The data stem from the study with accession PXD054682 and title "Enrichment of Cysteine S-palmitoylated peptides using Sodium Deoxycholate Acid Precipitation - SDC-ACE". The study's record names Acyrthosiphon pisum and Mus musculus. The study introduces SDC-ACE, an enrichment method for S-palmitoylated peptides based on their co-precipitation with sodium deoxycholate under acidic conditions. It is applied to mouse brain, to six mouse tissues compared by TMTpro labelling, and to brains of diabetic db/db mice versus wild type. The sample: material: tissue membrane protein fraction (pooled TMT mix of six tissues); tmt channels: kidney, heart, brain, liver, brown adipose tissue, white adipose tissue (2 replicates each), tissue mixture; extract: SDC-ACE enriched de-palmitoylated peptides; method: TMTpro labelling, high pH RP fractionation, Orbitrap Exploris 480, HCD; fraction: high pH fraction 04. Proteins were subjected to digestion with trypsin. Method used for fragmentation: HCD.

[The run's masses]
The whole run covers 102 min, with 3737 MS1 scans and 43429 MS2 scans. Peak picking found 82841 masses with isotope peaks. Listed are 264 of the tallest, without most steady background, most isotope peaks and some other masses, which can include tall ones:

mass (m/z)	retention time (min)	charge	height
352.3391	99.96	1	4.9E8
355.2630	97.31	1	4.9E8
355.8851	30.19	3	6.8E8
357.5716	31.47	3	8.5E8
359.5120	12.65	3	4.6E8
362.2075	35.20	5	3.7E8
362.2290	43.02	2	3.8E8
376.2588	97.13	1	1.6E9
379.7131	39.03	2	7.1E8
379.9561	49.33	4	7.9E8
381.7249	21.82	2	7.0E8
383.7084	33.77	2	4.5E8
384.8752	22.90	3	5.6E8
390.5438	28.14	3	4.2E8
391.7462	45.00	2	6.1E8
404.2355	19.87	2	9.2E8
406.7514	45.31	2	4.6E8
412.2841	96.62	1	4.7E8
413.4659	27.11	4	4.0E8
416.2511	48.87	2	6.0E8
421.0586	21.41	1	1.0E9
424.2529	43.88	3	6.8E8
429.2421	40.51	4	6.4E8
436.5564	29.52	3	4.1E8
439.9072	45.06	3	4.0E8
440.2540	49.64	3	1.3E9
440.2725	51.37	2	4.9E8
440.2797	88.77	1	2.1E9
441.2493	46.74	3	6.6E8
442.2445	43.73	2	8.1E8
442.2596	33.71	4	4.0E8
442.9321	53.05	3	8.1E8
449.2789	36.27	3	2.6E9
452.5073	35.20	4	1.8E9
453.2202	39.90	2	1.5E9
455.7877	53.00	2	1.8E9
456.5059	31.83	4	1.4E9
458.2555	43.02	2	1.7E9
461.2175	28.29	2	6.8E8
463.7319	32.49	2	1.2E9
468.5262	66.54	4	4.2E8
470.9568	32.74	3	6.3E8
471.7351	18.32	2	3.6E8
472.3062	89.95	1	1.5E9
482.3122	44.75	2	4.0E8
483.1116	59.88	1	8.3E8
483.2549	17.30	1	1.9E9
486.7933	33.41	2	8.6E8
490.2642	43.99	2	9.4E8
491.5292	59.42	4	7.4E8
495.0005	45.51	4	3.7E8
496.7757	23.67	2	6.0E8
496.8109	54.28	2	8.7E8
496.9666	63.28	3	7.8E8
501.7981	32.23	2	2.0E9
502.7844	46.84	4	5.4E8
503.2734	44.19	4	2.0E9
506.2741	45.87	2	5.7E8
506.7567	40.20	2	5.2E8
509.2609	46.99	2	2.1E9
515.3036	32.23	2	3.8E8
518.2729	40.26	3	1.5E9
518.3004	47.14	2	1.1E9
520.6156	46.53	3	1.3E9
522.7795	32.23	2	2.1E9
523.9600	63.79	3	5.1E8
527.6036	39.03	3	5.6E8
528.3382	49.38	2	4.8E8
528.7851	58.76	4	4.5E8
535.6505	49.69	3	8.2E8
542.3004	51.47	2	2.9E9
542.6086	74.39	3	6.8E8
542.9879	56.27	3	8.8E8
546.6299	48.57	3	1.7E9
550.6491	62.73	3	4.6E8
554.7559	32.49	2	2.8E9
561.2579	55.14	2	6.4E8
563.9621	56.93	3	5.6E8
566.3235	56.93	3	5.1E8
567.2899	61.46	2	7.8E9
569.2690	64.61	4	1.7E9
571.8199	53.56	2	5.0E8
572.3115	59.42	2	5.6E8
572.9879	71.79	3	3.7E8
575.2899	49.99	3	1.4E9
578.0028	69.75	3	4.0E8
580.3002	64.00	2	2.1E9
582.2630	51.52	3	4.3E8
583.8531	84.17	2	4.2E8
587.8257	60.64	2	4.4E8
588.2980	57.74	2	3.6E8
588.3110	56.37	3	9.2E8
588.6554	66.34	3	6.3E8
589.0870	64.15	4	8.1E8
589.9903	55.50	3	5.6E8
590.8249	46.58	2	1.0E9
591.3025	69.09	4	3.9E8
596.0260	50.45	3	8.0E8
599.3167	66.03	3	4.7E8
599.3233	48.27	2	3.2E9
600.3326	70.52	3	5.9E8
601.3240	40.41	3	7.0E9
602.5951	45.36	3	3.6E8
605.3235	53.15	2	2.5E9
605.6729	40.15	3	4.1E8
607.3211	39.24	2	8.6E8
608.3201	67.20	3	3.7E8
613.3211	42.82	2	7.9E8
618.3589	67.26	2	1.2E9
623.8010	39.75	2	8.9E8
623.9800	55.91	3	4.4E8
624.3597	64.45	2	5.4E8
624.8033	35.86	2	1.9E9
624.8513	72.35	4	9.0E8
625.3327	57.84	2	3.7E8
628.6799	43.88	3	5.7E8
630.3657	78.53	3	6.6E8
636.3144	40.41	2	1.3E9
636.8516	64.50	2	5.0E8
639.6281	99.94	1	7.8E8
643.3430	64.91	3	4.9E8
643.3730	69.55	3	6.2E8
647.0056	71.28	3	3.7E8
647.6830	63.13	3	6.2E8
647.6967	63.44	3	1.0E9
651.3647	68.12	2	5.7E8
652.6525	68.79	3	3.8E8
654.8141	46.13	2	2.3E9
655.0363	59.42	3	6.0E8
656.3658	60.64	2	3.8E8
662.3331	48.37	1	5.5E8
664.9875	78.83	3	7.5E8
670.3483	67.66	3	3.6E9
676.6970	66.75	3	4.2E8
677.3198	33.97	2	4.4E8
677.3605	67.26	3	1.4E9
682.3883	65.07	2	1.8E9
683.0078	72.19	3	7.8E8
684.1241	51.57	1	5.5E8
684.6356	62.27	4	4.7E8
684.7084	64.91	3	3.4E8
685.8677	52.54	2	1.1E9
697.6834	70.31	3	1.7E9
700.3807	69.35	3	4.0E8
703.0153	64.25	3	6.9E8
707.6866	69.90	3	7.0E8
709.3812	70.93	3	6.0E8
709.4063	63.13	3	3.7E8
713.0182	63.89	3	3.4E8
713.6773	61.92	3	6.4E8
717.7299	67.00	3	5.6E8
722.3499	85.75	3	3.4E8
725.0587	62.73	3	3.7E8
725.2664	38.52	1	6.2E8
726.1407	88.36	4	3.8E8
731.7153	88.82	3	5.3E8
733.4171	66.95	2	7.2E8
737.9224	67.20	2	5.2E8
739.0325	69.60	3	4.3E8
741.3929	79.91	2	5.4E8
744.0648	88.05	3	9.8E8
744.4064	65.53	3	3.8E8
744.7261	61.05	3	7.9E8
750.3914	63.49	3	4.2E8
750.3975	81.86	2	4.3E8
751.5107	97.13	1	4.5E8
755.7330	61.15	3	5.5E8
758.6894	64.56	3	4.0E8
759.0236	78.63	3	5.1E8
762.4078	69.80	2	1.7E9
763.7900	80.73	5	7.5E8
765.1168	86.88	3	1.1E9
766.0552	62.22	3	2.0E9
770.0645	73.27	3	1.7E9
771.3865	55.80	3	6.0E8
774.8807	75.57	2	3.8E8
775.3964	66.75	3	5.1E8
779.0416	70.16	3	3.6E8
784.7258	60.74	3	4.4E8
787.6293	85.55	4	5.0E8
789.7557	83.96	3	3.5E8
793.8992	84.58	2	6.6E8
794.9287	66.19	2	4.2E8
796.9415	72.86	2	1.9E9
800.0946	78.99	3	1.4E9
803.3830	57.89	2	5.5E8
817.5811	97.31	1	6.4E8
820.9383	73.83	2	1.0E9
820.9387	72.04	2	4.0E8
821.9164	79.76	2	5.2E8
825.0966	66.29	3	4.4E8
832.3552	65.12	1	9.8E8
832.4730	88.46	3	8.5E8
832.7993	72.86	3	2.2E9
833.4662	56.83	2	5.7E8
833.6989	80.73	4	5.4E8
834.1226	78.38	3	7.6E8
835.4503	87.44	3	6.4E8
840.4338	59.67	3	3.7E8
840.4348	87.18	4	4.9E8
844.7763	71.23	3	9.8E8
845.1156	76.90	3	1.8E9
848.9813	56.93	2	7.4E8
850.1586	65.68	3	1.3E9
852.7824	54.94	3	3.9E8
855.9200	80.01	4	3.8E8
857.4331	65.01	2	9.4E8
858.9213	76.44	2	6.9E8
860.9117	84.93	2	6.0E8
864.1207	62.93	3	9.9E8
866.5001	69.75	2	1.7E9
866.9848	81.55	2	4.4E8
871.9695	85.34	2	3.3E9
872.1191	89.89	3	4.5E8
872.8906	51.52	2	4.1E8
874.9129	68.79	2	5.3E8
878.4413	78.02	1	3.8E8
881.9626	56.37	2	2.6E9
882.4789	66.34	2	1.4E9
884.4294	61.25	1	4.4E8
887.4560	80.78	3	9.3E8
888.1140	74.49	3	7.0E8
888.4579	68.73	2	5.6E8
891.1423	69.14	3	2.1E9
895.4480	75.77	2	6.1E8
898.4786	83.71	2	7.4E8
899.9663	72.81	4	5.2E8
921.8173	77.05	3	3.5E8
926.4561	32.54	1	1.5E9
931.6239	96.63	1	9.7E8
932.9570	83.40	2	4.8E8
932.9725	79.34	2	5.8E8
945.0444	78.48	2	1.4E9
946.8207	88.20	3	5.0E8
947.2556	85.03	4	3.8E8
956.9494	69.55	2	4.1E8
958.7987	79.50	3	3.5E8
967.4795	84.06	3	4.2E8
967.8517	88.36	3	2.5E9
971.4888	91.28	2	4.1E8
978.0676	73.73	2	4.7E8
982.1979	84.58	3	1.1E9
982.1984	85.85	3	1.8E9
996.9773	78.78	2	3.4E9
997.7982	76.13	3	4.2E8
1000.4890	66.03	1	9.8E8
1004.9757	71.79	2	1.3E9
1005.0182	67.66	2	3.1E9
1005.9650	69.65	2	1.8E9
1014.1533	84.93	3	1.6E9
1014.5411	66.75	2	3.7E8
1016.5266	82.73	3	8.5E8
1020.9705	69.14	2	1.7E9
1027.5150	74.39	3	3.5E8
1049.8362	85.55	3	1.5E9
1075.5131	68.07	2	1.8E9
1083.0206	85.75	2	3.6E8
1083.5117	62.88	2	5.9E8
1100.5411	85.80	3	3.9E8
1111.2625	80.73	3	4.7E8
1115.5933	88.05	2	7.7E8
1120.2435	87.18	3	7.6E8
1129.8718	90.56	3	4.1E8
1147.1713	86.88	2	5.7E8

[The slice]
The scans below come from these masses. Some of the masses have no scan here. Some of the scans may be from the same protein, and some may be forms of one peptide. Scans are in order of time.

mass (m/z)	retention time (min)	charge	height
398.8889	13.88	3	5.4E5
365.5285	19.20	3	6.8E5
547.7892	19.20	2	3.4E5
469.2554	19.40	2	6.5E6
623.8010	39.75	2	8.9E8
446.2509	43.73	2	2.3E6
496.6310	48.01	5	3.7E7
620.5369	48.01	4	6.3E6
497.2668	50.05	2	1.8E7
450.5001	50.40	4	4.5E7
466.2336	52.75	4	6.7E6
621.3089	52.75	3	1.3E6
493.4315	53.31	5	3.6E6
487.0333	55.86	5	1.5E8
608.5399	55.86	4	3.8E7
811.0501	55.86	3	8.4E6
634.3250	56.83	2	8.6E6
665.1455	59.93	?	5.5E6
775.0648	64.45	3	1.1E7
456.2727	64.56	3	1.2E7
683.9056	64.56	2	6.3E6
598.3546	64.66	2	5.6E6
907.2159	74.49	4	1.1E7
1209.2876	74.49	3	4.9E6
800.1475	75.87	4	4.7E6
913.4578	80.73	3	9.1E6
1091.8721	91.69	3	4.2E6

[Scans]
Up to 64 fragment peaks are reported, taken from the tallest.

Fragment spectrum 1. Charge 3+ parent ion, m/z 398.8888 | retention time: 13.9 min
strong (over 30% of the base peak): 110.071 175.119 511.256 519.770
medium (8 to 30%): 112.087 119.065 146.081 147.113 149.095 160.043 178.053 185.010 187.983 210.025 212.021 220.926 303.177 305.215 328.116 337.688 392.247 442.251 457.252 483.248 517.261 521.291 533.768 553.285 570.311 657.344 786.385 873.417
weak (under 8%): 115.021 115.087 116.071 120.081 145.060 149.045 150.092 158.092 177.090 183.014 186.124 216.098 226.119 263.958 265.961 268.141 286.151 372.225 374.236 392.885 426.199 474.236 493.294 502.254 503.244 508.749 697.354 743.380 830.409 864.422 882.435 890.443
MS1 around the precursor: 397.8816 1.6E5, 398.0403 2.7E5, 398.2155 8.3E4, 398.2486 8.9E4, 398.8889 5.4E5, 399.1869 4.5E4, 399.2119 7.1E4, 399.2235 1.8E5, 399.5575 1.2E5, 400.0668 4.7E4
Candidate: [TMTpro]-SESQRQR
Estimated confidence: 75%
From: Guanine nucleotide-binding protein G(z) subunit alpha (Gnaz, O70443), if the peptide is right
Ions assigned:
ion	m/z
Imm-R-NH3	112.087
y1-NH3	158.092
y1	175.119
y2-NH3	286.151
y2	303.177
cleaved tag	305.215
y5²⁺	337.688
b1	392.247
prec-H2O³⁺	392.885
y3-NH3	442.251
a2	493.294
b2	521.291
y4-NH3	570.311
y5-NH3	657.344
y6-NH3	786.385

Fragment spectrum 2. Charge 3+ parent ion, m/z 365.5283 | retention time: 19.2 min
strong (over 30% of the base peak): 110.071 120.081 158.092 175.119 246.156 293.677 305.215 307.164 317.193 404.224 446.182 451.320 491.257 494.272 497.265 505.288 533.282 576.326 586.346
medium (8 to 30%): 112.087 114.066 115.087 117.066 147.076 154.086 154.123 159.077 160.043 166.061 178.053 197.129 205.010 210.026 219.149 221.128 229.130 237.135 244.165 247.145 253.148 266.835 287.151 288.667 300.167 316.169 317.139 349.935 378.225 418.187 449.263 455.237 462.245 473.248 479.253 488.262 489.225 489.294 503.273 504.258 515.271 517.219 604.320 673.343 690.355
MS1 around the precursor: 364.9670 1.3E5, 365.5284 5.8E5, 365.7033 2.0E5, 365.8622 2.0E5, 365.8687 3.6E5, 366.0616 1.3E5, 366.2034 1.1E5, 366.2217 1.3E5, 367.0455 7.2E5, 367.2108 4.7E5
Candidate: TFRGAASSAAR
Estimated confidence: 99%
From: Secretory carrier-associated membrane protein 2 (Scamp2, Q9ERN0)
Ions assigned:
ion	m/z
Imm-R-NH3	112.087
Imm-F	120.081
y1-NH3	158.092
int AS	159.077
y1	175.119
a2	221.128
y2-NH3	229.130
y2	246.156
y3-NH3	300.167
y3	317.193
y4	404.224
b4	462.245
y5-H2O	473.248
y10-H2O²⁺	488.262
y5	491.257
y10²⁺	497.265
a5	505.288
b5-H2O	515.271
b5	533.282
a6	576.326
b6	604.320
b7-H2O	673.343
y8	690.355

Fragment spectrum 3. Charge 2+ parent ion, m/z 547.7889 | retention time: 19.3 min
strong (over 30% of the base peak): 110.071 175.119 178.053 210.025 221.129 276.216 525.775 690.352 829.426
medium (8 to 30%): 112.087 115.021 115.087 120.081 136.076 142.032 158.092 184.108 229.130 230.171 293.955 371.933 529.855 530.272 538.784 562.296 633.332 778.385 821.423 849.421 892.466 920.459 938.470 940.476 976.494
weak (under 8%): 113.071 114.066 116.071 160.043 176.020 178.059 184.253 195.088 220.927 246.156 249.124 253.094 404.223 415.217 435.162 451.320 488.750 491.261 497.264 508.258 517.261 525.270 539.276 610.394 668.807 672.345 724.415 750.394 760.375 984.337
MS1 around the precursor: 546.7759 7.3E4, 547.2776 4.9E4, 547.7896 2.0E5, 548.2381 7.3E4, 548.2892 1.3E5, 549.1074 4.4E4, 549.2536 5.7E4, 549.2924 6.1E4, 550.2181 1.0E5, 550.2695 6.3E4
Same neutral mass as scan 2, at another charge and at about the same time. Recurring here: that scan's y1, y2, y4, y5, y8 and y10²⁺.
Candidate: TFRGAASSAAR
Estimated confidence: 99%
From: Secretory carrier-associated membrane protein 2 (Scamp2, Q9ERN0)
Ions assigned:
ion	m/z
Imm-R-NH3	112.087
Imm-F	120.081
y1-NH3	158.092
y1	175.119
a2	221.129
y2-NH3	229.130
y2	246.156
b2	249.124
y4	404.223
y9-NH3²⁺	415.217
y10-NH3²⁺	488.750
y5	491.261
y10²⁺	497.264
prec-H2O²⁺	538.784
prec-NH3²⁺	539.276
y6	562.296
y7	633.332
y8-H2O	672.345
y8	690.352
a8	750.394
b8-H2O	760.375
b8	778.385
a9	821.423
y9-NH3	829.426
b9	849.421
a10	892.466
b10	920.459
y10-NH3	976.494

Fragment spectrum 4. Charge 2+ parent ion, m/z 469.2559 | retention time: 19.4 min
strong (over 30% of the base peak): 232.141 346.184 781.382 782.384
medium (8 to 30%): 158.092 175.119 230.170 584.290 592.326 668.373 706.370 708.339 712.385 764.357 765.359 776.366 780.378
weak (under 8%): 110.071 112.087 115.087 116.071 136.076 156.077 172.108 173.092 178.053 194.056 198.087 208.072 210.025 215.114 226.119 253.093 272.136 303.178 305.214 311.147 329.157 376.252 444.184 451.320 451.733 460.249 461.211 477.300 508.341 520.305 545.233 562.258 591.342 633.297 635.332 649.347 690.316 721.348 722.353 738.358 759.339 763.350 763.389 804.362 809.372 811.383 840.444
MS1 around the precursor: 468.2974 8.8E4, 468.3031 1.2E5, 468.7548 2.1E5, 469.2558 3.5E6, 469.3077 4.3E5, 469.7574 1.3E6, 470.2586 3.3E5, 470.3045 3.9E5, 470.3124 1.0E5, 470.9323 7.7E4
Candidate: [TMTpro]-ATDGGGR
Estimated confidence: 99%
From: Protocadherin Fat 3 (Fat3, Q8BNA6)
Ions assigned:
ion	m/z
Imm-R-NH3	112.087
y1-NH3	158.092
y1	175.119
y2-NH3	215.114
y2	232.141
y3-NH3	272.136
cleaved tag	305.214
y4-NH3	329.157
y4	346.184
b1	376.252
y5-NH3	444.184
prec-H2O²⁺	460.249
y5	461.211
b2	477.300
y6-NH3	545.233
y6	562.258
b3	592.326
b4	649.347
b5	706.370
b6	763.389

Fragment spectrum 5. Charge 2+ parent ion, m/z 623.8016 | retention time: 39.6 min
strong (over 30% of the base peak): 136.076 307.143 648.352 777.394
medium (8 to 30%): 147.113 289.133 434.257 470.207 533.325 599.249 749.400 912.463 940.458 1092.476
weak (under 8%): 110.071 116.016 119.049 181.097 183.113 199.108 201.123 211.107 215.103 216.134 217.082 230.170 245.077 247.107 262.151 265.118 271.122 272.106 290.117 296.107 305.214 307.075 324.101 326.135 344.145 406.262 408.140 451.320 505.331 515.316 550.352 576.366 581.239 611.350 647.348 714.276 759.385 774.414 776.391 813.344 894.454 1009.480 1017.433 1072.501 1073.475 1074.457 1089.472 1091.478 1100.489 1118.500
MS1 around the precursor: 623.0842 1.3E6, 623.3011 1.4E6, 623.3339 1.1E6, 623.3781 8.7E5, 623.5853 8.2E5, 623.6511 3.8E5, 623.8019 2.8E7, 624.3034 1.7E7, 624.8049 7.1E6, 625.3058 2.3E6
Candidate: no confident match

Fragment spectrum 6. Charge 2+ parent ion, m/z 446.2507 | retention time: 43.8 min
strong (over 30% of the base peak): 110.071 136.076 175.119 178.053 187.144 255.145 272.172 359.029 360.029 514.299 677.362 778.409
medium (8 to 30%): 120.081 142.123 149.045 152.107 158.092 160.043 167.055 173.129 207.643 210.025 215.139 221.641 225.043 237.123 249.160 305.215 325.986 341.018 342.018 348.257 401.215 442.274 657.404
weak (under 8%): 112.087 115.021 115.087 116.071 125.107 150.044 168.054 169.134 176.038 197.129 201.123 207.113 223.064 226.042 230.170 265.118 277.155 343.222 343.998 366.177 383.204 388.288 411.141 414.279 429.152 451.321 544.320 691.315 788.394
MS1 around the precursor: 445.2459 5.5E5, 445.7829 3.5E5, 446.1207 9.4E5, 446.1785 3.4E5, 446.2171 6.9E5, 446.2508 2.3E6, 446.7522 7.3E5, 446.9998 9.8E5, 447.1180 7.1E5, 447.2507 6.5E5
Candidate: LTYIEPR
Estimated confidence: 99%
From: Leucine-rich repeat transmembrane neuronal protein 1 (Lrrtm1, Q8K377)
Ions assigned:
ion	m/z
Imm-R-NH3	112.087
Imm-Y	136.076
y1-NH3	158.092
y1	175.119
a2	187.144
b2-H2O	197.129
b2	215.139
int TY-CO	237.123
int YI-CO	249.160
y2-NH3	255.145
int TY	265.118
y2	272.172
int YI	277.155
y3-H2O	383.204
y3	401.215
y4	514.299
y5	677.362
y6	778.409

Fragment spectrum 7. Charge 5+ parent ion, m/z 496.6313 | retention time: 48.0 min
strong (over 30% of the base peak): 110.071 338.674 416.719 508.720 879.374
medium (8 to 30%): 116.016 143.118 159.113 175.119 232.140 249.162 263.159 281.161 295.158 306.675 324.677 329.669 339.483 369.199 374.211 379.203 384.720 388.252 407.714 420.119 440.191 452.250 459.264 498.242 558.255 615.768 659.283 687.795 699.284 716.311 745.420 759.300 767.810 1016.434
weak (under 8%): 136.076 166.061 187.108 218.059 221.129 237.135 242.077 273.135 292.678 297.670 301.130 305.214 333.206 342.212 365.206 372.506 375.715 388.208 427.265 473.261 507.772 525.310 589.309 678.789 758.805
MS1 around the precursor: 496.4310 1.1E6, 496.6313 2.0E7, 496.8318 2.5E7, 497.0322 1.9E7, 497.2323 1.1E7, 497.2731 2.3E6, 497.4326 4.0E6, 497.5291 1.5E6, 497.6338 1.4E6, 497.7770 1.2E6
Candidate: [TMTpro]-M[Oxidation]HSVGIC[Carbamidomethyl]GSDVHYW[Dioxidation]EHGR
Estimated confidence: 90%
From: Sorbitol dehydrogenase (Sord, Q64442)
Ions assigned:
ion	m/z
Imm-H	110.071
Imm-Y	136.076
int SV-CO	159.113
y1	175.119
int SV	187.108
int C[Carbamidomethyl]G	218.059
y2	232.140
int VH	237.135
int HY-CO	273.135
b2²⁺	295.158
int HY	301.130
cleaved tag	305.214
b3-H2O²⁺	329.669
b3²⁺	338.674
y7³⁺	339.483
y3	369.199
y8³⁺	372.506
b4-H2O²⁺	379.203
b4²⁺	388.208
b5-H2O²⁺	407.714
b5²⁺	416.719
int C[Carbamidomethyl]GSD	420.119
y6²⁺	440.191
b1	452.250
b6²⁺	473.261
y4	498.242
y7²⁺	508.720
b2-CH4SO	525.310
y8²⁺	558.255
b2	589.309
y9²⁺	615.768
y10²⁺	659.283
y11-H2O²⁺	678.789
y11²⁺	687.795
y5-NH3	699.284
y5	716.311
y12-H2O²⁺	758.805
y12-NH3²⁺	759.300
y12²⁺	767.810
y6	879.374
y7	1016.434

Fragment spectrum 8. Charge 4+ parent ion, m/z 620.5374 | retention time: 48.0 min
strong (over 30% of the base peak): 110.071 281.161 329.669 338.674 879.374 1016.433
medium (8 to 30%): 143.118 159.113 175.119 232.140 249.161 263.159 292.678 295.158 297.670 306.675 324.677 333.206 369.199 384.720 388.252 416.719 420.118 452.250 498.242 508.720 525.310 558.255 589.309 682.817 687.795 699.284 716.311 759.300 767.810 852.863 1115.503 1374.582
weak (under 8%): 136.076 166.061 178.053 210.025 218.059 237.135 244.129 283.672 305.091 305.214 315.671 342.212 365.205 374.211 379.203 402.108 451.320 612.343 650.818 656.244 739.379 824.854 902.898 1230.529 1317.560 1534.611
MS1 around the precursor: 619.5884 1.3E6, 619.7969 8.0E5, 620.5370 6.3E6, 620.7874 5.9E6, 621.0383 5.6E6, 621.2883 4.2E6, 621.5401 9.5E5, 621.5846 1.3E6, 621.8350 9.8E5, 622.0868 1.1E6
Same neutral mass as scan 7, in a different charge state and at about the same time. The peaks in common include that scan's y4, y5, y6, y7, y7²⁺, y8²⁺, y11²⁺ and y12²⁺.
Candidate: [TMTpro]-M[Oxidation]HSVGIC[Carbamidomethyl]GSDVHYW[Dioxidation]EHGR
Estimated confidence: 90%
From: Sorbitol dehydrogenase (Sord, Q64442)
Ions assigned:
ion	m/z
Imm-H	110.071
Imm-Y	136.076
y1	175.119
int C[Carbamidomethyl]G	218.059
y2	232.140
int VH	237.135
int SVG	244.129
b2²⁺	295.158
int C[Carbamidomethyl]GS	305.091
cleaved tag	305.214
b3-H2O²⁺	329.669
b3²⁺	338.674
y3	369.199
b4-H2O²⁺	379.203
b5²⁺	416.719
int C[Carbamidomethyl]GSD	420.118
b1	452.250
y4	498.242
y7²⁺	508.720
b2-CH4SO	525.310
y8²⁺	558.255
b2	589.309
b3-CH4SO	612.343
b10²⁺	682.817
y11²⁺	687.795
y5-NH3	699.284
y5	716.311
y12-NH3²⁺	759.300
y12²⁺	767.810
y14²⁺	852.863
y6	879.374
y7	1016.433
y8	1115.503
y9	1230.529
y10	1317.560
y11	1374.582
y12	1534.611

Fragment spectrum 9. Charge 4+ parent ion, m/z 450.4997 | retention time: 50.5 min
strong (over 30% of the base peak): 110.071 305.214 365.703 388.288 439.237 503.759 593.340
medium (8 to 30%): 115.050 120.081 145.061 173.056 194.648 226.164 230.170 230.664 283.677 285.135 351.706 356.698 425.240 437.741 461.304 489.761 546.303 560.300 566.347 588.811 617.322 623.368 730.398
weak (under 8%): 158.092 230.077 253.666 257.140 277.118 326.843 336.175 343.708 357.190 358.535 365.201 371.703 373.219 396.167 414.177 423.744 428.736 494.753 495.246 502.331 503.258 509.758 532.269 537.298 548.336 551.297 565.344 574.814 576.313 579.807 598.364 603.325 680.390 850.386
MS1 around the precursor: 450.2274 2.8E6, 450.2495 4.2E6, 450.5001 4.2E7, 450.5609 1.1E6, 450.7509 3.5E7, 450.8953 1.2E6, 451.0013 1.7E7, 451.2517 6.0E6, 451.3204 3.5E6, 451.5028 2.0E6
Candidate: C[Carbamidomethyl]K[TMTpro]HFELGGDK[TMTpro]
Estimated confidence: 99%
From: Large ribosomal subunit protein eL42 (Rpl36a, P83882)
Ions assigned:
ion	m/z
Imm-H	110.071
int GG	115.050
Imm-F	120.081
int GD-CO	145.061
int GD	173.056
y1²⁺	226.164
int GGD	230.077
int HF-CO	257.140
int FE	277.118
y2²⁺	283.677
int HF	285.135
cleaved tag	305.214
b5³⁺	336.175
b3-H2O²⁺	356.698
b3-NH3²⁺	357.190
b3²⁺	365.703
int HFE-H2O	396.167
int HFE	414.177
b4²⁺	439.237
b5-H2O²⁺	494.753
b5-NH3²⁺	495.246
b5²⁺	503.759
y2-H2O	548.336
b6-H2O²⁺	551.297
b6²⁺	560.300
a2	565.344
y2	566.347
b2-NH3	576.313
b7-H2O²⁺	579.807
b7²⁺	588.811
b2	593.340
b8²⁺	617.322
y3	623.368
y4	680.390
b3	730.398

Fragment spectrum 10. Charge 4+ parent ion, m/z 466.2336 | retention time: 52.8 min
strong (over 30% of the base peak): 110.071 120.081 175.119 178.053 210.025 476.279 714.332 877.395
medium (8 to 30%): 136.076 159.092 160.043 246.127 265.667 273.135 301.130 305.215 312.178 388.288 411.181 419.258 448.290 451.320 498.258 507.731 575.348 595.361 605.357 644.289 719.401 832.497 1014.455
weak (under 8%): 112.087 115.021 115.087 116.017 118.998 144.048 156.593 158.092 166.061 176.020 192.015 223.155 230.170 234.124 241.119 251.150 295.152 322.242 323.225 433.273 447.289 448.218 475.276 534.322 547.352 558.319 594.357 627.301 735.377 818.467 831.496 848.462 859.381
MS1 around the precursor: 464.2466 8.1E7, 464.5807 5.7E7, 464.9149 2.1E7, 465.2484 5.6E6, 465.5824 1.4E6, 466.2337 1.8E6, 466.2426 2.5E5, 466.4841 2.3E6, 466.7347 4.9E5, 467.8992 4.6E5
Candidate: [TMTpro]-NGVC[Carbamidomethyl]LHYSEWHR
Estimated confidence: 99%
From: Trafficking protein particle complex subunit 1 (Trappc1, Q5NCF2)
Ions assigned:
ion	m/z
Imm-H	110.071
Imm-R-NH3	112.087
Imm-Y	136.076
y2²⁺	156.593
y1-NH3	158.092
Imm-W	159.092
y1	175.119
int LH-CO	223.155
y3-NH3²⁺	241.119
int LH	251.150
int HY-CO	273.135
y2-NH3	295.152
int HY	301.130
cleaved tag	305.215
y2	312.178
int C[Carbamidomethyl]LH	411.181
b1	419.258
b2	476.279
y3	498.258
y7²⁺	507.731
a3	547.352
b3-NH3	558.319
b3	575.348
y4	627.301
y9²⁺	644.289
y5	714.332
b4	735.377
b5	848.462
y6-H2O	859.381
y6	877.395
y7	1014.455

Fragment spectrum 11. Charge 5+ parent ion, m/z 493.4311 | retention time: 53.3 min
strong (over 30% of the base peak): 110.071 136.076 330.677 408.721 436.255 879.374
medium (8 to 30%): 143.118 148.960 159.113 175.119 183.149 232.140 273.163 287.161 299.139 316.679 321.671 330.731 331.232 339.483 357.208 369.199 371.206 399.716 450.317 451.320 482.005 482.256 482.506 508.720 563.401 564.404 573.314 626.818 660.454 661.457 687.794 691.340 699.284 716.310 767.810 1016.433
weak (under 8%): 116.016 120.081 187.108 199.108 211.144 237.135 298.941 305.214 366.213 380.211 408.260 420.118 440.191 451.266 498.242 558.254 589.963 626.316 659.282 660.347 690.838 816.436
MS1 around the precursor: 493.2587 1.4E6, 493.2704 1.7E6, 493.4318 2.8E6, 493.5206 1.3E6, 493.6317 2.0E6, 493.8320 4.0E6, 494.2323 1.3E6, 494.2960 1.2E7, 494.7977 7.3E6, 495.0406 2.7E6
Against scan 7, the neutral mass is about 16.00 Da lighter. The peaks in common include scan 7's y6²⁺, y7, y7²⁺, y7³⁺, y8²⁺, y10²⁺, y11²⁺ and y12²⁺. Shifted by that mass, divided by the ion's charge: scan 7's b1 to 436.255, b2 to 573.314, b2²⁺ to 287.161, b3²⁺ to 330.677, b4²⁺ to 380.211.
Candidate: [TMTpro]-MHSVGIC[Carbamidomethyl]GSDVHYW[Dioxidation]EHGR
Estimated confidence: 90%
From: Sorbitol dehydrogenase (Sord, Q64442)
Ions assigned:
ion	m/z
Imm-H	110.071
Imm-Y	136.076
int SV-CO	159.113
y1	175.119
int SV	187.108
y2	232.140
int VH	237.135
b2²⁺	287.161
cleaved tag	305.214
b3-H2O²⁺	321.671
b3²⁺	330.677
y7³⁺	339.483
y3	369.199
b4-H2O²⁺	371.206
b4²⁺	380.211
b5-H2O²⁺	399.716
a1	408.260
b5²⁺	408.721
int C[Carbamidomethyl]GSD	420.118
b1	436.255
y6²⁺	440.191
y4	498.242
y7²⁺	508.720
y8²⁺	558.254
b2	573.314
y10²⁺	659.282
b3	660.347
y11²⁺	687.794
y5-NH3	699.284
y5	716.310
y12²⁺	767.810
b5	816.436
y6	879.374
y7	1016.433

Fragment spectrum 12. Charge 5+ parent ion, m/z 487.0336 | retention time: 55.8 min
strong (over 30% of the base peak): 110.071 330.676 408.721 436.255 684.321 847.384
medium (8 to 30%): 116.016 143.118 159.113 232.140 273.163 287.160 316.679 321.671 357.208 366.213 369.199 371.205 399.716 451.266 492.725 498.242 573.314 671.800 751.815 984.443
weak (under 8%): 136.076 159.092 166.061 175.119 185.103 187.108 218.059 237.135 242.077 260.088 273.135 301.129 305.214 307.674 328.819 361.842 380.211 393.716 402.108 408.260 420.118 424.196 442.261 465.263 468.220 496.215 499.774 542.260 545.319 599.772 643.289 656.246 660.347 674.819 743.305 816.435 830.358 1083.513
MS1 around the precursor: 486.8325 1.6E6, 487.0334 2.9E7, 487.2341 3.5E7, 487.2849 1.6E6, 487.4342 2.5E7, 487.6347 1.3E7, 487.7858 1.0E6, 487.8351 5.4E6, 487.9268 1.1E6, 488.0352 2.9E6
Compared with scan 11, this peptide measures about 31.99 Da lighter. The peaks in common include scan 11's b3²⁺, b4²⁺, b5, b5²⁺, y1, y2, y3 and y4. Shifted by that mass, divided by the ion's charge: scan 11's y5 to 684.321, y6 to 847.384, y6²⁺ to 424.196, y7 to 984.443, y7²⁺ to 492.725.
Candidate: [TMTpro]-MHSVGIC[Carbamidomethyl]GSDVHYWEHGR
Estimated confidence: 99%
From: Sorbitol dehydrogenase (Sord, Q64442)
Ions assigned:
ion	m/z
Imm-H	110.071
Imm-Y	136.076
Imm-W	159.092
int SV-CO	159.113
y1	175.119
y3²⁺	185.103
int SV	187.108
int C[Carbamidomethyl]G	218.059
y2	232.140
int VH	237.135
int GSD-H2O	242.077
int GSD	260.088
int HY-CO	273.135
b2²⁺	287.160
int HY	301.129
cleaved tag	305.214
b3-H2O²⁺	321.671
y7³⁺	328.819
b3²⁺	330.676
y8³⁺	361.842
y3	369.199
b4-H2O²⁺	371.205
b4²⁺	380.211
b5-H2O²⁺	399.716
a1	408.260
b5²⁺	408.721
int C[Carbamidomethyl]GSD	420.118
y6²⁺	424.196
b1	436.255
b6²⁺	465.263
y7²⁺	492.725
y4	498.242
y8²⁺	542.260
a2	545.319
b2	573.314
y9²⁺	599.772
y10²⁺	643.289
b3	660.347
y11²⁺	671.800
b10²⁺	674.819
y5	684.321
y12-NH3²⁺	743.305
y12²⁺	751.815
b5	816.435
y6-NH3	830.358
y6	847.384
y7	984.443
y8	1083.513

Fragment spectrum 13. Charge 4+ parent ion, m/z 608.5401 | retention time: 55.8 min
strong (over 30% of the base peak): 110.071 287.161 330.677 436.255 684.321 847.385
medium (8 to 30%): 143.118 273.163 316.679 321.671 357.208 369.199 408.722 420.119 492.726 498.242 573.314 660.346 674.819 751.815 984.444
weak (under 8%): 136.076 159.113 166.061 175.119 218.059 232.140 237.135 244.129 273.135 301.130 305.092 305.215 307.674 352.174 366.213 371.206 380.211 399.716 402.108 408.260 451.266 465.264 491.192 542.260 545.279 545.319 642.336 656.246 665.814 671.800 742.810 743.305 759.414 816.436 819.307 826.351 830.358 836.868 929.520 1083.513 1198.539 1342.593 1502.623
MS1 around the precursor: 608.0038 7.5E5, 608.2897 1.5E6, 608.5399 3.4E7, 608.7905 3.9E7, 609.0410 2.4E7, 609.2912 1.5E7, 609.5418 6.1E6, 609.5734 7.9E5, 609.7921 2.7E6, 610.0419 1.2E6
The same neutral mass as scan 12, in a different charge state and at about the same time. Recurring here: scan 12's y5, y6, y7, y7²⁺, y8, y8²⁺, y11²⁺ and y12²⁺.
Candidate: [TMTpro]-MHSVGIC[Carbamidomethyl]GSDVHYWEHGR
Estimated confidence: 99%
From: Sorbitol dehydrogenase (Sord, Q64442)
Ions assigned:
ion	m/z
Imm-H	110.071
Imm-Y	136.076
y1	175.119
int C[Carbamidomethyl]G	218.059
y2	232.140
int VH	237.135
int SVG	244.129
int HY-CO	273.135
b2²⁺	287.161
int HY	301.130
int C[Carbamidomethyl]GS	305.092
cleaved tag	305.215
b3-H2O²⁺	321.671
b3²⁺	330.677
y3-NH3	352.174
y3	369.199
b4-H2O²⁺	371.206
b4²⁺	380.211
b5-H2O²⁺	399.716
a1	408.260
b5²⁺	408.722
int C[Carbamidomethyl]GSD	420.119
b1	436.255
b6²⁺	465.264
y7²⁺	492.726
y4	498.242
y8²⁺	542.260
b7²⁺	545.279
a2	545.319
b2	573.314
b3-H2O	642.336
b3	660.346
b10-H2O²⁺	665.814
y11²⁺	671.800
b10²⁺	674.819
y5	684.321
y12-H2O²⁺	742.810
y12-NH3²⁺	743.305
y12²⁺	751.815
b4	759.414
b5	816.436
y6-NH3	830.358
y14²⁺	836.868
y6	847.385
b6	929.520
y7	984.444
y8	1083.513
y9	1198.539
y11	1342.593
y12	1502.623

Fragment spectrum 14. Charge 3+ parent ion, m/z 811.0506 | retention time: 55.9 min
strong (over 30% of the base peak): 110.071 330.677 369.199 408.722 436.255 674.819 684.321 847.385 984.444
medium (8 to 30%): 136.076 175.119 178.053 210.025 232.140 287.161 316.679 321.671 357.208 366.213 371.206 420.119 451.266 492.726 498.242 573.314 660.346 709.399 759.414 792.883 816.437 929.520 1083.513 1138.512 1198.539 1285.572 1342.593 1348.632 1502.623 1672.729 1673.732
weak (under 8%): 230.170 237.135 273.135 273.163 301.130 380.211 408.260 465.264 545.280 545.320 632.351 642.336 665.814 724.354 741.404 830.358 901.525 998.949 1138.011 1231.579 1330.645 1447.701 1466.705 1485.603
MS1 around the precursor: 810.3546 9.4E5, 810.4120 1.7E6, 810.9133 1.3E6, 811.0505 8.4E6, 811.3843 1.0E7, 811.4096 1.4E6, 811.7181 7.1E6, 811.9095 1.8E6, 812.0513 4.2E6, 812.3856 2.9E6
Same neutral mass as scan 13, at another charge and at about the same time. Shared peaks include scan 13's y5, y6, y7, y7²⁺, y8, y9, y11 and y12.
Candidate: [TMTpro]-MHSVGIC[Carbamidomethyl]GSDVHYWEHGR
Estimated confidence: 99%
From: Sorbitol dehydrogenase (Sord, Q64442)
Ions assigned:
ion	m/z
Imm-H	110.071
Imm-Y	136.076
y1	175.119
y2	232.140
int VH	237.135
int HY-CO	273.135
b2²⁺	287.161
int HY	301.130
b3-H2O²⁺	321.671
b3²⁺	330.677
y3	369.199
b4-H2O²⁺	371.206
b4²⁺	380.211
a1	408.260
b5²⁺	408.722
int C[Carbamidomethyl]GSD	420.119
b1	436.255
b6²⁺	465.264
y7²⁺	492.726
y4	498.242
b7²⁺	545.280
a2	545.320
b2	573.314
a3	632.351
b3-H2O	642.336
b3	660.346
b10-H2O²⁺	665.814
b10²⁺	674.819
y5	684.321
b11²⁺	724.354
b4-H2O	741.404
b4	759.414
b12²⁺	792.883
b5	816.437
y6-NH3	830.358
y6	847.385
a6	901.525
b6	929.520
y7	984.444
y8	1083.513
y9	1198.539
y10	1285.572
y11	1342.593
b10	1348.632
b11	1447.701
y12-NH3	1485.603
y12	1502.623
y14	1672.729
y14+i	1673.732

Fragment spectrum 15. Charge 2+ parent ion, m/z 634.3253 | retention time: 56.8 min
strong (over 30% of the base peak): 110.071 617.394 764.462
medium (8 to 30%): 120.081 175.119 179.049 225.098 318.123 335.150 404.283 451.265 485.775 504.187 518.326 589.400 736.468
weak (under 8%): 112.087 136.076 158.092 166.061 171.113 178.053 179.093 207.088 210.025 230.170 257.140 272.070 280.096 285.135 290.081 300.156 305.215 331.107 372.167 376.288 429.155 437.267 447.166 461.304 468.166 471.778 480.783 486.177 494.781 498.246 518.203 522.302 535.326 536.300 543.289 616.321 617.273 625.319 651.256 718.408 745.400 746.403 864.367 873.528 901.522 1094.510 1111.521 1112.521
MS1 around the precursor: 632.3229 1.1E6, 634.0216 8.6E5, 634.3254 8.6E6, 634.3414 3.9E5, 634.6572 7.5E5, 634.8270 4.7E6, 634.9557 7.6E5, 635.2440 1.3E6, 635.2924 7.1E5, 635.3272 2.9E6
Candidate: [TMTpro]-VGGVFHSTC[Carbamidomethyl]
Estimated confidence: 99%
From: Mth938 domain-containing protein (Aamdc, Q8R0P4)
Ions assigned:
ion	m/z
Imm-H	110.071
Imm-F	120.081
y1	179.049
int HS-H2O	207.088
int HS	225.098
int FH-CO	257.140
y2	280.096
int FH	285.135
cleaved tag	305.215
int FHS	372.167
a1	376.288
b1	404.283
b6²⁺	451.265
b2	461.304
b7-H2O²⁺	485.775
y4-H2O	486.177
b7²⁺	494.781
y4	504.187
b3	518.326
b8-H2O²⁺	536.300
a4	589.400
b4	617.394
prec-H2O²⁺	625.319
y5	651.256
a5	736.468
b5	764.462
y8	864.367
a6	873.528
b6	901.522

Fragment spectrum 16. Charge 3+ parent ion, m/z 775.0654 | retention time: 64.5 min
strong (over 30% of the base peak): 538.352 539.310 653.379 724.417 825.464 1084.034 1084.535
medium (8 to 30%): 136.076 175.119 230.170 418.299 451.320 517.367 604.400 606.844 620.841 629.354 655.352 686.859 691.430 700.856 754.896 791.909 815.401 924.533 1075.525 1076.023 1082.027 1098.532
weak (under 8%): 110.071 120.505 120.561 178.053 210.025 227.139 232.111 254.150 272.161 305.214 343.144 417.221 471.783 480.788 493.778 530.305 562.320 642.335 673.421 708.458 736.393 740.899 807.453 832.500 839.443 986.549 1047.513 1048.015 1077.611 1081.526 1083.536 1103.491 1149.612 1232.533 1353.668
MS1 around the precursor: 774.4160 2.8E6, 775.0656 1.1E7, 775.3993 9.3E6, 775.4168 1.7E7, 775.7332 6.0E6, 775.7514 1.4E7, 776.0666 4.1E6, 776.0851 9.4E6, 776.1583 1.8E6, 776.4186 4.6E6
Candidate: [TMTpro]-AFGIRLEEC[Carbamidomethyl]QPATENQR
Estimated confidence: 90%
From: Rho GTPase-activating protein 23 (Arhgap23, Q69ZH9)
Ions assigned:
ion	m/z
y1	175.119
cleaved tag	305.214
y3	417.221
b10²⁺	754.896
y7	815.401
b5-NH3	832.500
y9	1103.491
y10	1232.533

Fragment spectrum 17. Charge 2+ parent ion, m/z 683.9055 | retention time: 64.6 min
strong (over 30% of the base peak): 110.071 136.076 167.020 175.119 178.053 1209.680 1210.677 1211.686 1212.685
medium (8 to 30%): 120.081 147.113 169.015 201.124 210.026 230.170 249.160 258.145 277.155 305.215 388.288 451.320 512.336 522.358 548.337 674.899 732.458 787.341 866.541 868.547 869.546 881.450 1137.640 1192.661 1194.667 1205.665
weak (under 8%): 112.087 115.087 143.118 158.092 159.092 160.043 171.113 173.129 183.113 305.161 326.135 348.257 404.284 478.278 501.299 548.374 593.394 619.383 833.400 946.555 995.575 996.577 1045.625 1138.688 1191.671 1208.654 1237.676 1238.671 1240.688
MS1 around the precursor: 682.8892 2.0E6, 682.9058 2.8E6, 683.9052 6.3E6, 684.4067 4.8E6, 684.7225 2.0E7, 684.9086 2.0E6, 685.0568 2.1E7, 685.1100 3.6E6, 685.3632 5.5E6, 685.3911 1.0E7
Candidate: EVDIK[TMTpro]GVFR
Estimated confidence: 95%
From: Sorbitol dehydrogenase (Sord, Q64442)
Ions assigned:
ion	m/z
Imm-R-NH3	112.087
Imm-F	120.081
y1-NH3	158.092
y1	175.119
a2	201.124
y2-NH3	305.161
cleaved tag	305.215
b3-H2O	326.135
y4	478.278
y6²⁺	512.336
y8²⁺	619.383
prec-H2O²⁺	674.899
b6	946.555
b7	1045.625
y7	1138.688

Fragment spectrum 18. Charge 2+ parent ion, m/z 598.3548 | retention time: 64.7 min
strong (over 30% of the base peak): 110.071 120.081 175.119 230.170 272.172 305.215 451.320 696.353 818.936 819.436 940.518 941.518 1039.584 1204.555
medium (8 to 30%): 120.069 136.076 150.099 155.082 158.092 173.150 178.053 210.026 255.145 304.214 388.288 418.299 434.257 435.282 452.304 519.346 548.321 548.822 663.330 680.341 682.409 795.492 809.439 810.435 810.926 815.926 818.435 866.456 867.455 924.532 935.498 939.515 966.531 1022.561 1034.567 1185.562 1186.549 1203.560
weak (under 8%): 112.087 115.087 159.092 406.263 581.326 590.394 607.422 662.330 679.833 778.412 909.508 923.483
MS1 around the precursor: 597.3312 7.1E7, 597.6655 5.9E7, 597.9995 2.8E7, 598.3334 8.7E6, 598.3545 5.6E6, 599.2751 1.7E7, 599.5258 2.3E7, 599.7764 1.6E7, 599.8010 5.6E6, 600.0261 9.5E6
Relative to scan 6, this peptide measures about 304.21 Da heavier. The peaks in common include that scan's y1, y2 and y6. Moved by the same mass: scan 6's b2 to 519.346.
Candidate: [TMTpro]-LTYIEPR
Estimated confidence: 98%
From: Leucine-rich repeat transmembrane neuronal protein 1 (Lrrtm1, Q8K377)
Ions assigned:
ion	m/z
Imm-R-NH3	112.087
Imm-Y	136.076
y1-NH3	158.092
y1	175.119
y2-NH3	255.145
y2	272.172
cleaved tag	305.215
b1	418.299
b2	519.346
b3	682.409
y6	778.412
b4	795.492
b5	924.532

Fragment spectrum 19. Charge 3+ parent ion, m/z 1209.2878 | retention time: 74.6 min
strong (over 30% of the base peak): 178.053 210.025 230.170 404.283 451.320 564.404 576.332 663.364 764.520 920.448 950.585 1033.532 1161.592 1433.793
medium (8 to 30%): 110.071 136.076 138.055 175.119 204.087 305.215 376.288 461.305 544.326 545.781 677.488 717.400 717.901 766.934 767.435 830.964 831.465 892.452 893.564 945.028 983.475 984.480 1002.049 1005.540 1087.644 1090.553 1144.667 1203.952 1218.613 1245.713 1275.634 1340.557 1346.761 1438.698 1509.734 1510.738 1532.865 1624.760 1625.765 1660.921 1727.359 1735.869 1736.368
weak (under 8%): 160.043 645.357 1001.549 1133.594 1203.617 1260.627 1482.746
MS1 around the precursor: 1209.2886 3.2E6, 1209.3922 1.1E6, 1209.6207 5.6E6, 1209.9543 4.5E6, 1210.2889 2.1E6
Candidate: [TMTpro]-VGDSPC[Carbamidomethyl]IGAGGYADNNLGAVSTTGHGESILK[TMTpro]
Estimated confidence: 99%
From: Isoaspartyl peptidase/L-asparaginase (Asrgl1, Q8C0M9)
Ions assigned:
ion	m/z
Imm-H	110.071
Imm-Y	136.076
cleaved tag	305.215
a1	376.288
b1	404.283
y1	451.320
b2	461.305
y7²⁺	544.326
y2	564.404
b3	576.332
b4-H2O	645.357
b4	663.364
y3	677.488
y11²⁺	717.400
y11²⁺+i	717.901
y4	764.520
y12²⁺	766.934
y12²⁺+i	767.435
y14²⁺	830.964
y14²⁺+i	831.465
a6	892.452
y5	893.564
b6	920.448
y6	950.585
y17²⁺	1001.549
y17²⁺+i	1002.049
a7	1005.540
b7	1033.532
y7	1087.644
b8	1090.553
a9	1133.594
y8	1144.667
b9	1161.592
prec-NH3³⁺	1203.617
prec-NH3³⁺+i	1203.952
b10	1218.613
y9	1245.713
b11	1275.634
y10	1346.761
y11	1433.793
b12	1438.698
b13	1509.734
b13+i	1510.738
y12	1532.865
b14	1624.760
b14+i	1625.765
y14	1660.921

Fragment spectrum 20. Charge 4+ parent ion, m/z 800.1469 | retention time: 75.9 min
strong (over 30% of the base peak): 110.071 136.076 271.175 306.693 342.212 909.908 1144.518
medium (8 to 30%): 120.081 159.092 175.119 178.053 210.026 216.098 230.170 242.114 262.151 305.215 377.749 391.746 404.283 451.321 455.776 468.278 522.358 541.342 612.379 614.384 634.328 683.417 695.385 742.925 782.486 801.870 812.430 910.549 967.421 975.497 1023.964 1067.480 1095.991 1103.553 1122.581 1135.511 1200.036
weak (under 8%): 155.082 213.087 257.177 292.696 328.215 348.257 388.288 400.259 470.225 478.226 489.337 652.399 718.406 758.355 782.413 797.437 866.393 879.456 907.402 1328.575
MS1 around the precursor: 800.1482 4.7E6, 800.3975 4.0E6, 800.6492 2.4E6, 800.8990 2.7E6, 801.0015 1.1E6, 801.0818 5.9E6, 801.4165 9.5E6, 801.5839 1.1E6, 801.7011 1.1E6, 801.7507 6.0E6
Candidate: [TMTpro]-VHAAVQPGSLDSESGIFAC[Carbamidomethyl]AFDRSESR
Estimated confidence: 99%
From: Pleiotropic regulator 1 (Plrg1, Q922V4)
Ions assigned:
ion	m/z
Imm-H	110.071
Imm-F	120.081
int PG	155.082
y1	175.119
int PGS	242.114
y2	262.151
b2²⁺	271.175
cleaved tag	305.215
b3²⁺	306.693
b4²⁺	342.212
b5²⁺	391.746
b1	404.283
b6²⁺	455.776
int PGSLD	470.225
y4	478.226
b2	541.342
b3	612.379
y5	634.328
b4	683.417
y13²⁺	758.355
b5	782.486
y14²⁺	801.870
y15²⁺	866.393
y16²⁺	909.908
b6	910.549
y17²⁺	967.421
y18²⁺	1023.964
y19²⁺	1067.480
y20²⁺	1095.991
y21-H2O²⁺	1135.511
y21²⁺	1144.518
y22-NH3²⁺	1200.036
y11-NH3	1328.575
Likely also present: [TMTpro]-ALYC[Carbamidomethyl]YQPDTEEIYK[TMTpro], charge 3, m/z 801.08; its peaks: y1 451.321, b2 489.337, y2 614.384, b3 652.399, b4 812.430, b5 975.497, b6 1103.553

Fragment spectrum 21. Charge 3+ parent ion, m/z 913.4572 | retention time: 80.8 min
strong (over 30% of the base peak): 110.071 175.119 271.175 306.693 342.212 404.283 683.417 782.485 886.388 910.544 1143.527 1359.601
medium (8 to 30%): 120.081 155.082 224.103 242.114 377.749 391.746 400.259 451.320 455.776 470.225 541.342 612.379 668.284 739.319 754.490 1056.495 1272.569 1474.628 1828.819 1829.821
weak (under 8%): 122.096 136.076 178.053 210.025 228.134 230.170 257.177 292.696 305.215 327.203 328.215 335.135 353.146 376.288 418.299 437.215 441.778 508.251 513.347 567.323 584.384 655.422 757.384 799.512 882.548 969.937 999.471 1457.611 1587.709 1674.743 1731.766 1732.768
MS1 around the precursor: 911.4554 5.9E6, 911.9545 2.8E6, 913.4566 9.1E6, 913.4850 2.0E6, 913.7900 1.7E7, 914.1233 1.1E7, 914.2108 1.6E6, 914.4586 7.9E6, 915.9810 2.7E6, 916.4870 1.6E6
Against scan 20, the neutral mass is about 459.21 Da lighter. The peaks in common include scan 20's b3²⁺, b4, b4²⁺, b5, b5²⁺, b6, b6²⁺ and y1.
Candidate: [TMTpro]-VHAAVQPGSLDSESGIFAC[Carbamidomethyl]AFDR
Estimated confidence: 99%
From: Pleiotropic regulator 1 (Plrg1, Q922V4)
Ions assigned:
ion	m/z
Imm-H	110.071
Imm-F	120.081
int PG	155.082
y1	175.119
int PGS-H2O	224.103
int VQ	228.134
int PGS	242.114
b2²⁺	271.175
cleaved tag	305.215
b3²⁺	306.693
b4²⁺	342.212
a1	376.288
b5²⁺	391.746
b1	404.283
y3	437.215
b6²⁺	455.776
int PGSLD	470.225
y4	508.251
a2	513.347
b2	541.342
b9-H2O²⁺	567.323
a3	584.384
b3	612.379
a4	655.422
y5	668.284
b4	683.417
y6	739.319
a5	754.490
b5	782.485
a6	882.548
y7	886.388
b6	910.544
y18-H2O²⁺	969.937
y8	999.471
y9	1056.495
y10	1143.527
y11	1272.569
y12	1359.601
y13-NH3	1457.611
y13	1474.628
y14	1587.709
y15	1674.743
y16	1731.766
y16+i	1732.768
y17	1828.819
y17+i	1829.821

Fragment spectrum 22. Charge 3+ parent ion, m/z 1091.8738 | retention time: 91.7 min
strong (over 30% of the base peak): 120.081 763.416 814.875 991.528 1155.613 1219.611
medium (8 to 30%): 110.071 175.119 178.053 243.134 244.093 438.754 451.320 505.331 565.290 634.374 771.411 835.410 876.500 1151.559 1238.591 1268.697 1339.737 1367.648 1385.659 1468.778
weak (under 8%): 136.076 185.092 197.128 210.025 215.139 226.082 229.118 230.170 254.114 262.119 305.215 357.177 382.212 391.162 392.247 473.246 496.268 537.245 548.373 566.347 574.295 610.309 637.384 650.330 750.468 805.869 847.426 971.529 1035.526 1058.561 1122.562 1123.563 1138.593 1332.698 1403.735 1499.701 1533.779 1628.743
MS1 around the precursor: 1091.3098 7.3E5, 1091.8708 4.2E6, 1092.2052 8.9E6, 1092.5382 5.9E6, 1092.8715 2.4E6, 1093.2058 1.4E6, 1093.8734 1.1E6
Candidate: [TMTpro]-SIEELDC[Carbamidomethyl]SFNEIEALPSSIGQLTNM[Oxidation]R
Estimated confidence: 99%
From: Erbin (Erbin, Q80TH2)
Ions assigned:
ion	m/z
Imm-F	120.081
y1	175.119
int PS	185.092
int LT-H2O	197.128
int LT	215.139
int NE-H2O	226.082
int LD	229.118
int IE	243.134
int NE	244.093
int FN	262.119
cleaved tag	305.215
int NEI	357.177
int FNE	391.162
b1	392.247
y4-CH4SO	473.246
b2	505.331
y4	537.245
y11²⁺	610.309
b3	634.374
y5	650.330
b4	763.416
y7-CH4SO	771.411
y7	835.410
b5	876.500
y9-CH4SO	971.529
b6	991.528
y9	1035.526
y10-CH4SO	1058.561
y10	1122.562
a7	1123.563
b7	1151.559
y11-CH4SO	1155.613
y11	1219.611
b8	1238.591
y12-CH4SO	1268.697
y12	1332.698
y13-CH4SO	1339.737
b9-H2O	1367.648
b9	1385.659
y13	1403.735
y14-CH4SO	1468.778
b10	1499.701
b11	1628.743

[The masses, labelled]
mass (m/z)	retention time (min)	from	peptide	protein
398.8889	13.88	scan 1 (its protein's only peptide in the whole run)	[TMTpro]-SESQRQR (uncertain)	Gnaz, if the peptide is right (rests on one peptide)
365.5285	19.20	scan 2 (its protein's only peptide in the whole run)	TFRGAASSAAR	Scamp2 (rests on one peptide)
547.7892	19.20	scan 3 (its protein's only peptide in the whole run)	TFRGAASSAAR	Scamp2 (rests on one peptide)
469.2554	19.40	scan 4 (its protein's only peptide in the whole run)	[TMTpro]-ATDGGGR	Fat3 (rests on one peptide)
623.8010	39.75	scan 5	unassigned	-
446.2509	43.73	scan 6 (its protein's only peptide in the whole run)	LTYIEPR	Lrrtm1 (rests on one peptide)
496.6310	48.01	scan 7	[TMTpro]-M[Oxidation]HSVGIC[Carbamidomethyl]GSDVHYW[Dioxidation]EHGR	Sord
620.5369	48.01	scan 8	[TMTpro]-M[Oxidation]HSVGIC[Carbamidomethyl]GSDVHYW[Dioxidation]EHGR	Sord
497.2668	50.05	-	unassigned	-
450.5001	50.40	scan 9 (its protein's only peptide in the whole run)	C[Carbamidomethyl]K[TMTpro]HFELGGDK[TMTpro]	Rpl36a (rests on one peptide)
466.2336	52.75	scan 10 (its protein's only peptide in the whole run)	[TMTpro]-NGVC[Carbamidomethyl]LHYSEWHR	Trappc1 (rests on one peptide)
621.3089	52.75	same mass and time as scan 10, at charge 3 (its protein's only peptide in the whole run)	[TMTpro]-NGVC[Carbamidomethyl]LHYSEWHR	Trappc1 (rests on one peptide)
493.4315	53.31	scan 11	[TMTpro]-MHSVGIC[Carbamidomethyl]GSDVHYW[Dioxidation]EHGR	Sord
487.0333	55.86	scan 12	[TMTpro]-MHSVGIC[Carbamidomethyl]GSDVHYWEHGR	Sord
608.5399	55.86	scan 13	[TMTpro]-MHSVGIC[Carbamidomethyl]GSDVHYWEHGR	Sord
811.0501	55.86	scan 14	[TMTpro]-MHSVGIC[Carbamidomethyl]GSDVHYWEHGR	Sord
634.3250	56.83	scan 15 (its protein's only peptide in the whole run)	[TMTpro]-VGGVFHSTC[Carbamidomethyl]	Aamdc (rests on one peptide)
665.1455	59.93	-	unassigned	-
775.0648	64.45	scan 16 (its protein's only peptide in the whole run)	[TMTpro]-AFGIRLEEC[Carbamidomethyl]QPATENQR	Arhgap23 (rests on one peptide)
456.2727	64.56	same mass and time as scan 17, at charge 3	EVDIK[TMTpro]GVFR	Sord
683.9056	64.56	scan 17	EVDIK[TMTpro]GVFR	Sord
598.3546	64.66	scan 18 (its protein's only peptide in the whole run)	[TMTpro]-LTYIEPR	Lrrtm1 (rests on one peptide)
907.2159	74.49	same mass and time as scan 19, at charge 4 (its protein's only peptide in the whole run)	[TMTpro]-VGDSPC[Carbamidomethyl]IGAGGYADNNLGAVSTTGHGESILK[TMTpro]	Asrgl1 (rests on one peptide)
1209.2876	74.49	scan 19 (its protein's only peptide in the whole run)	[TMTpro]-VGDSPC[Carbamidomethyl]IGAGGYADNNLGAVSTTGHGESILK[TMTpro]	Asrgl1 (rests on one peptide)
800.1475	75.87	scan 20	[TMTpro]-VHAAVQPGSLDSESGIFAC[Carbamidomethyl]AFDRSESR	Plrg1
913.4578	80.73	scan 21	[TMTpro]-VHAAVQPGSLDSESGIFAC[Carbamidomethyl]AFDR	Plrg1
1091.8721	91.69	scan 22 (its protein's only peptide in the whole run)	[TMTpro]-SIEELDC[Carbamidomethyl]SFNEIEALPSSIGQLTNM[Oxidation]R	Erbin (rests on one peptide)

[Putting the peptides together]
- Scans 7, 8, 11, 12, 13, 14 and 17: 2 peptides of Sorbitol dehydrogenase (Sord, Q64442). These scans cover residues 39-56 and 291-299 of its 357 residues.
- Scans 20 and 21: 2 peptides of Pleiotropic regulator 1 (Plrg1, Q922V4). These scans cover residues 449-475 of its 513 residues.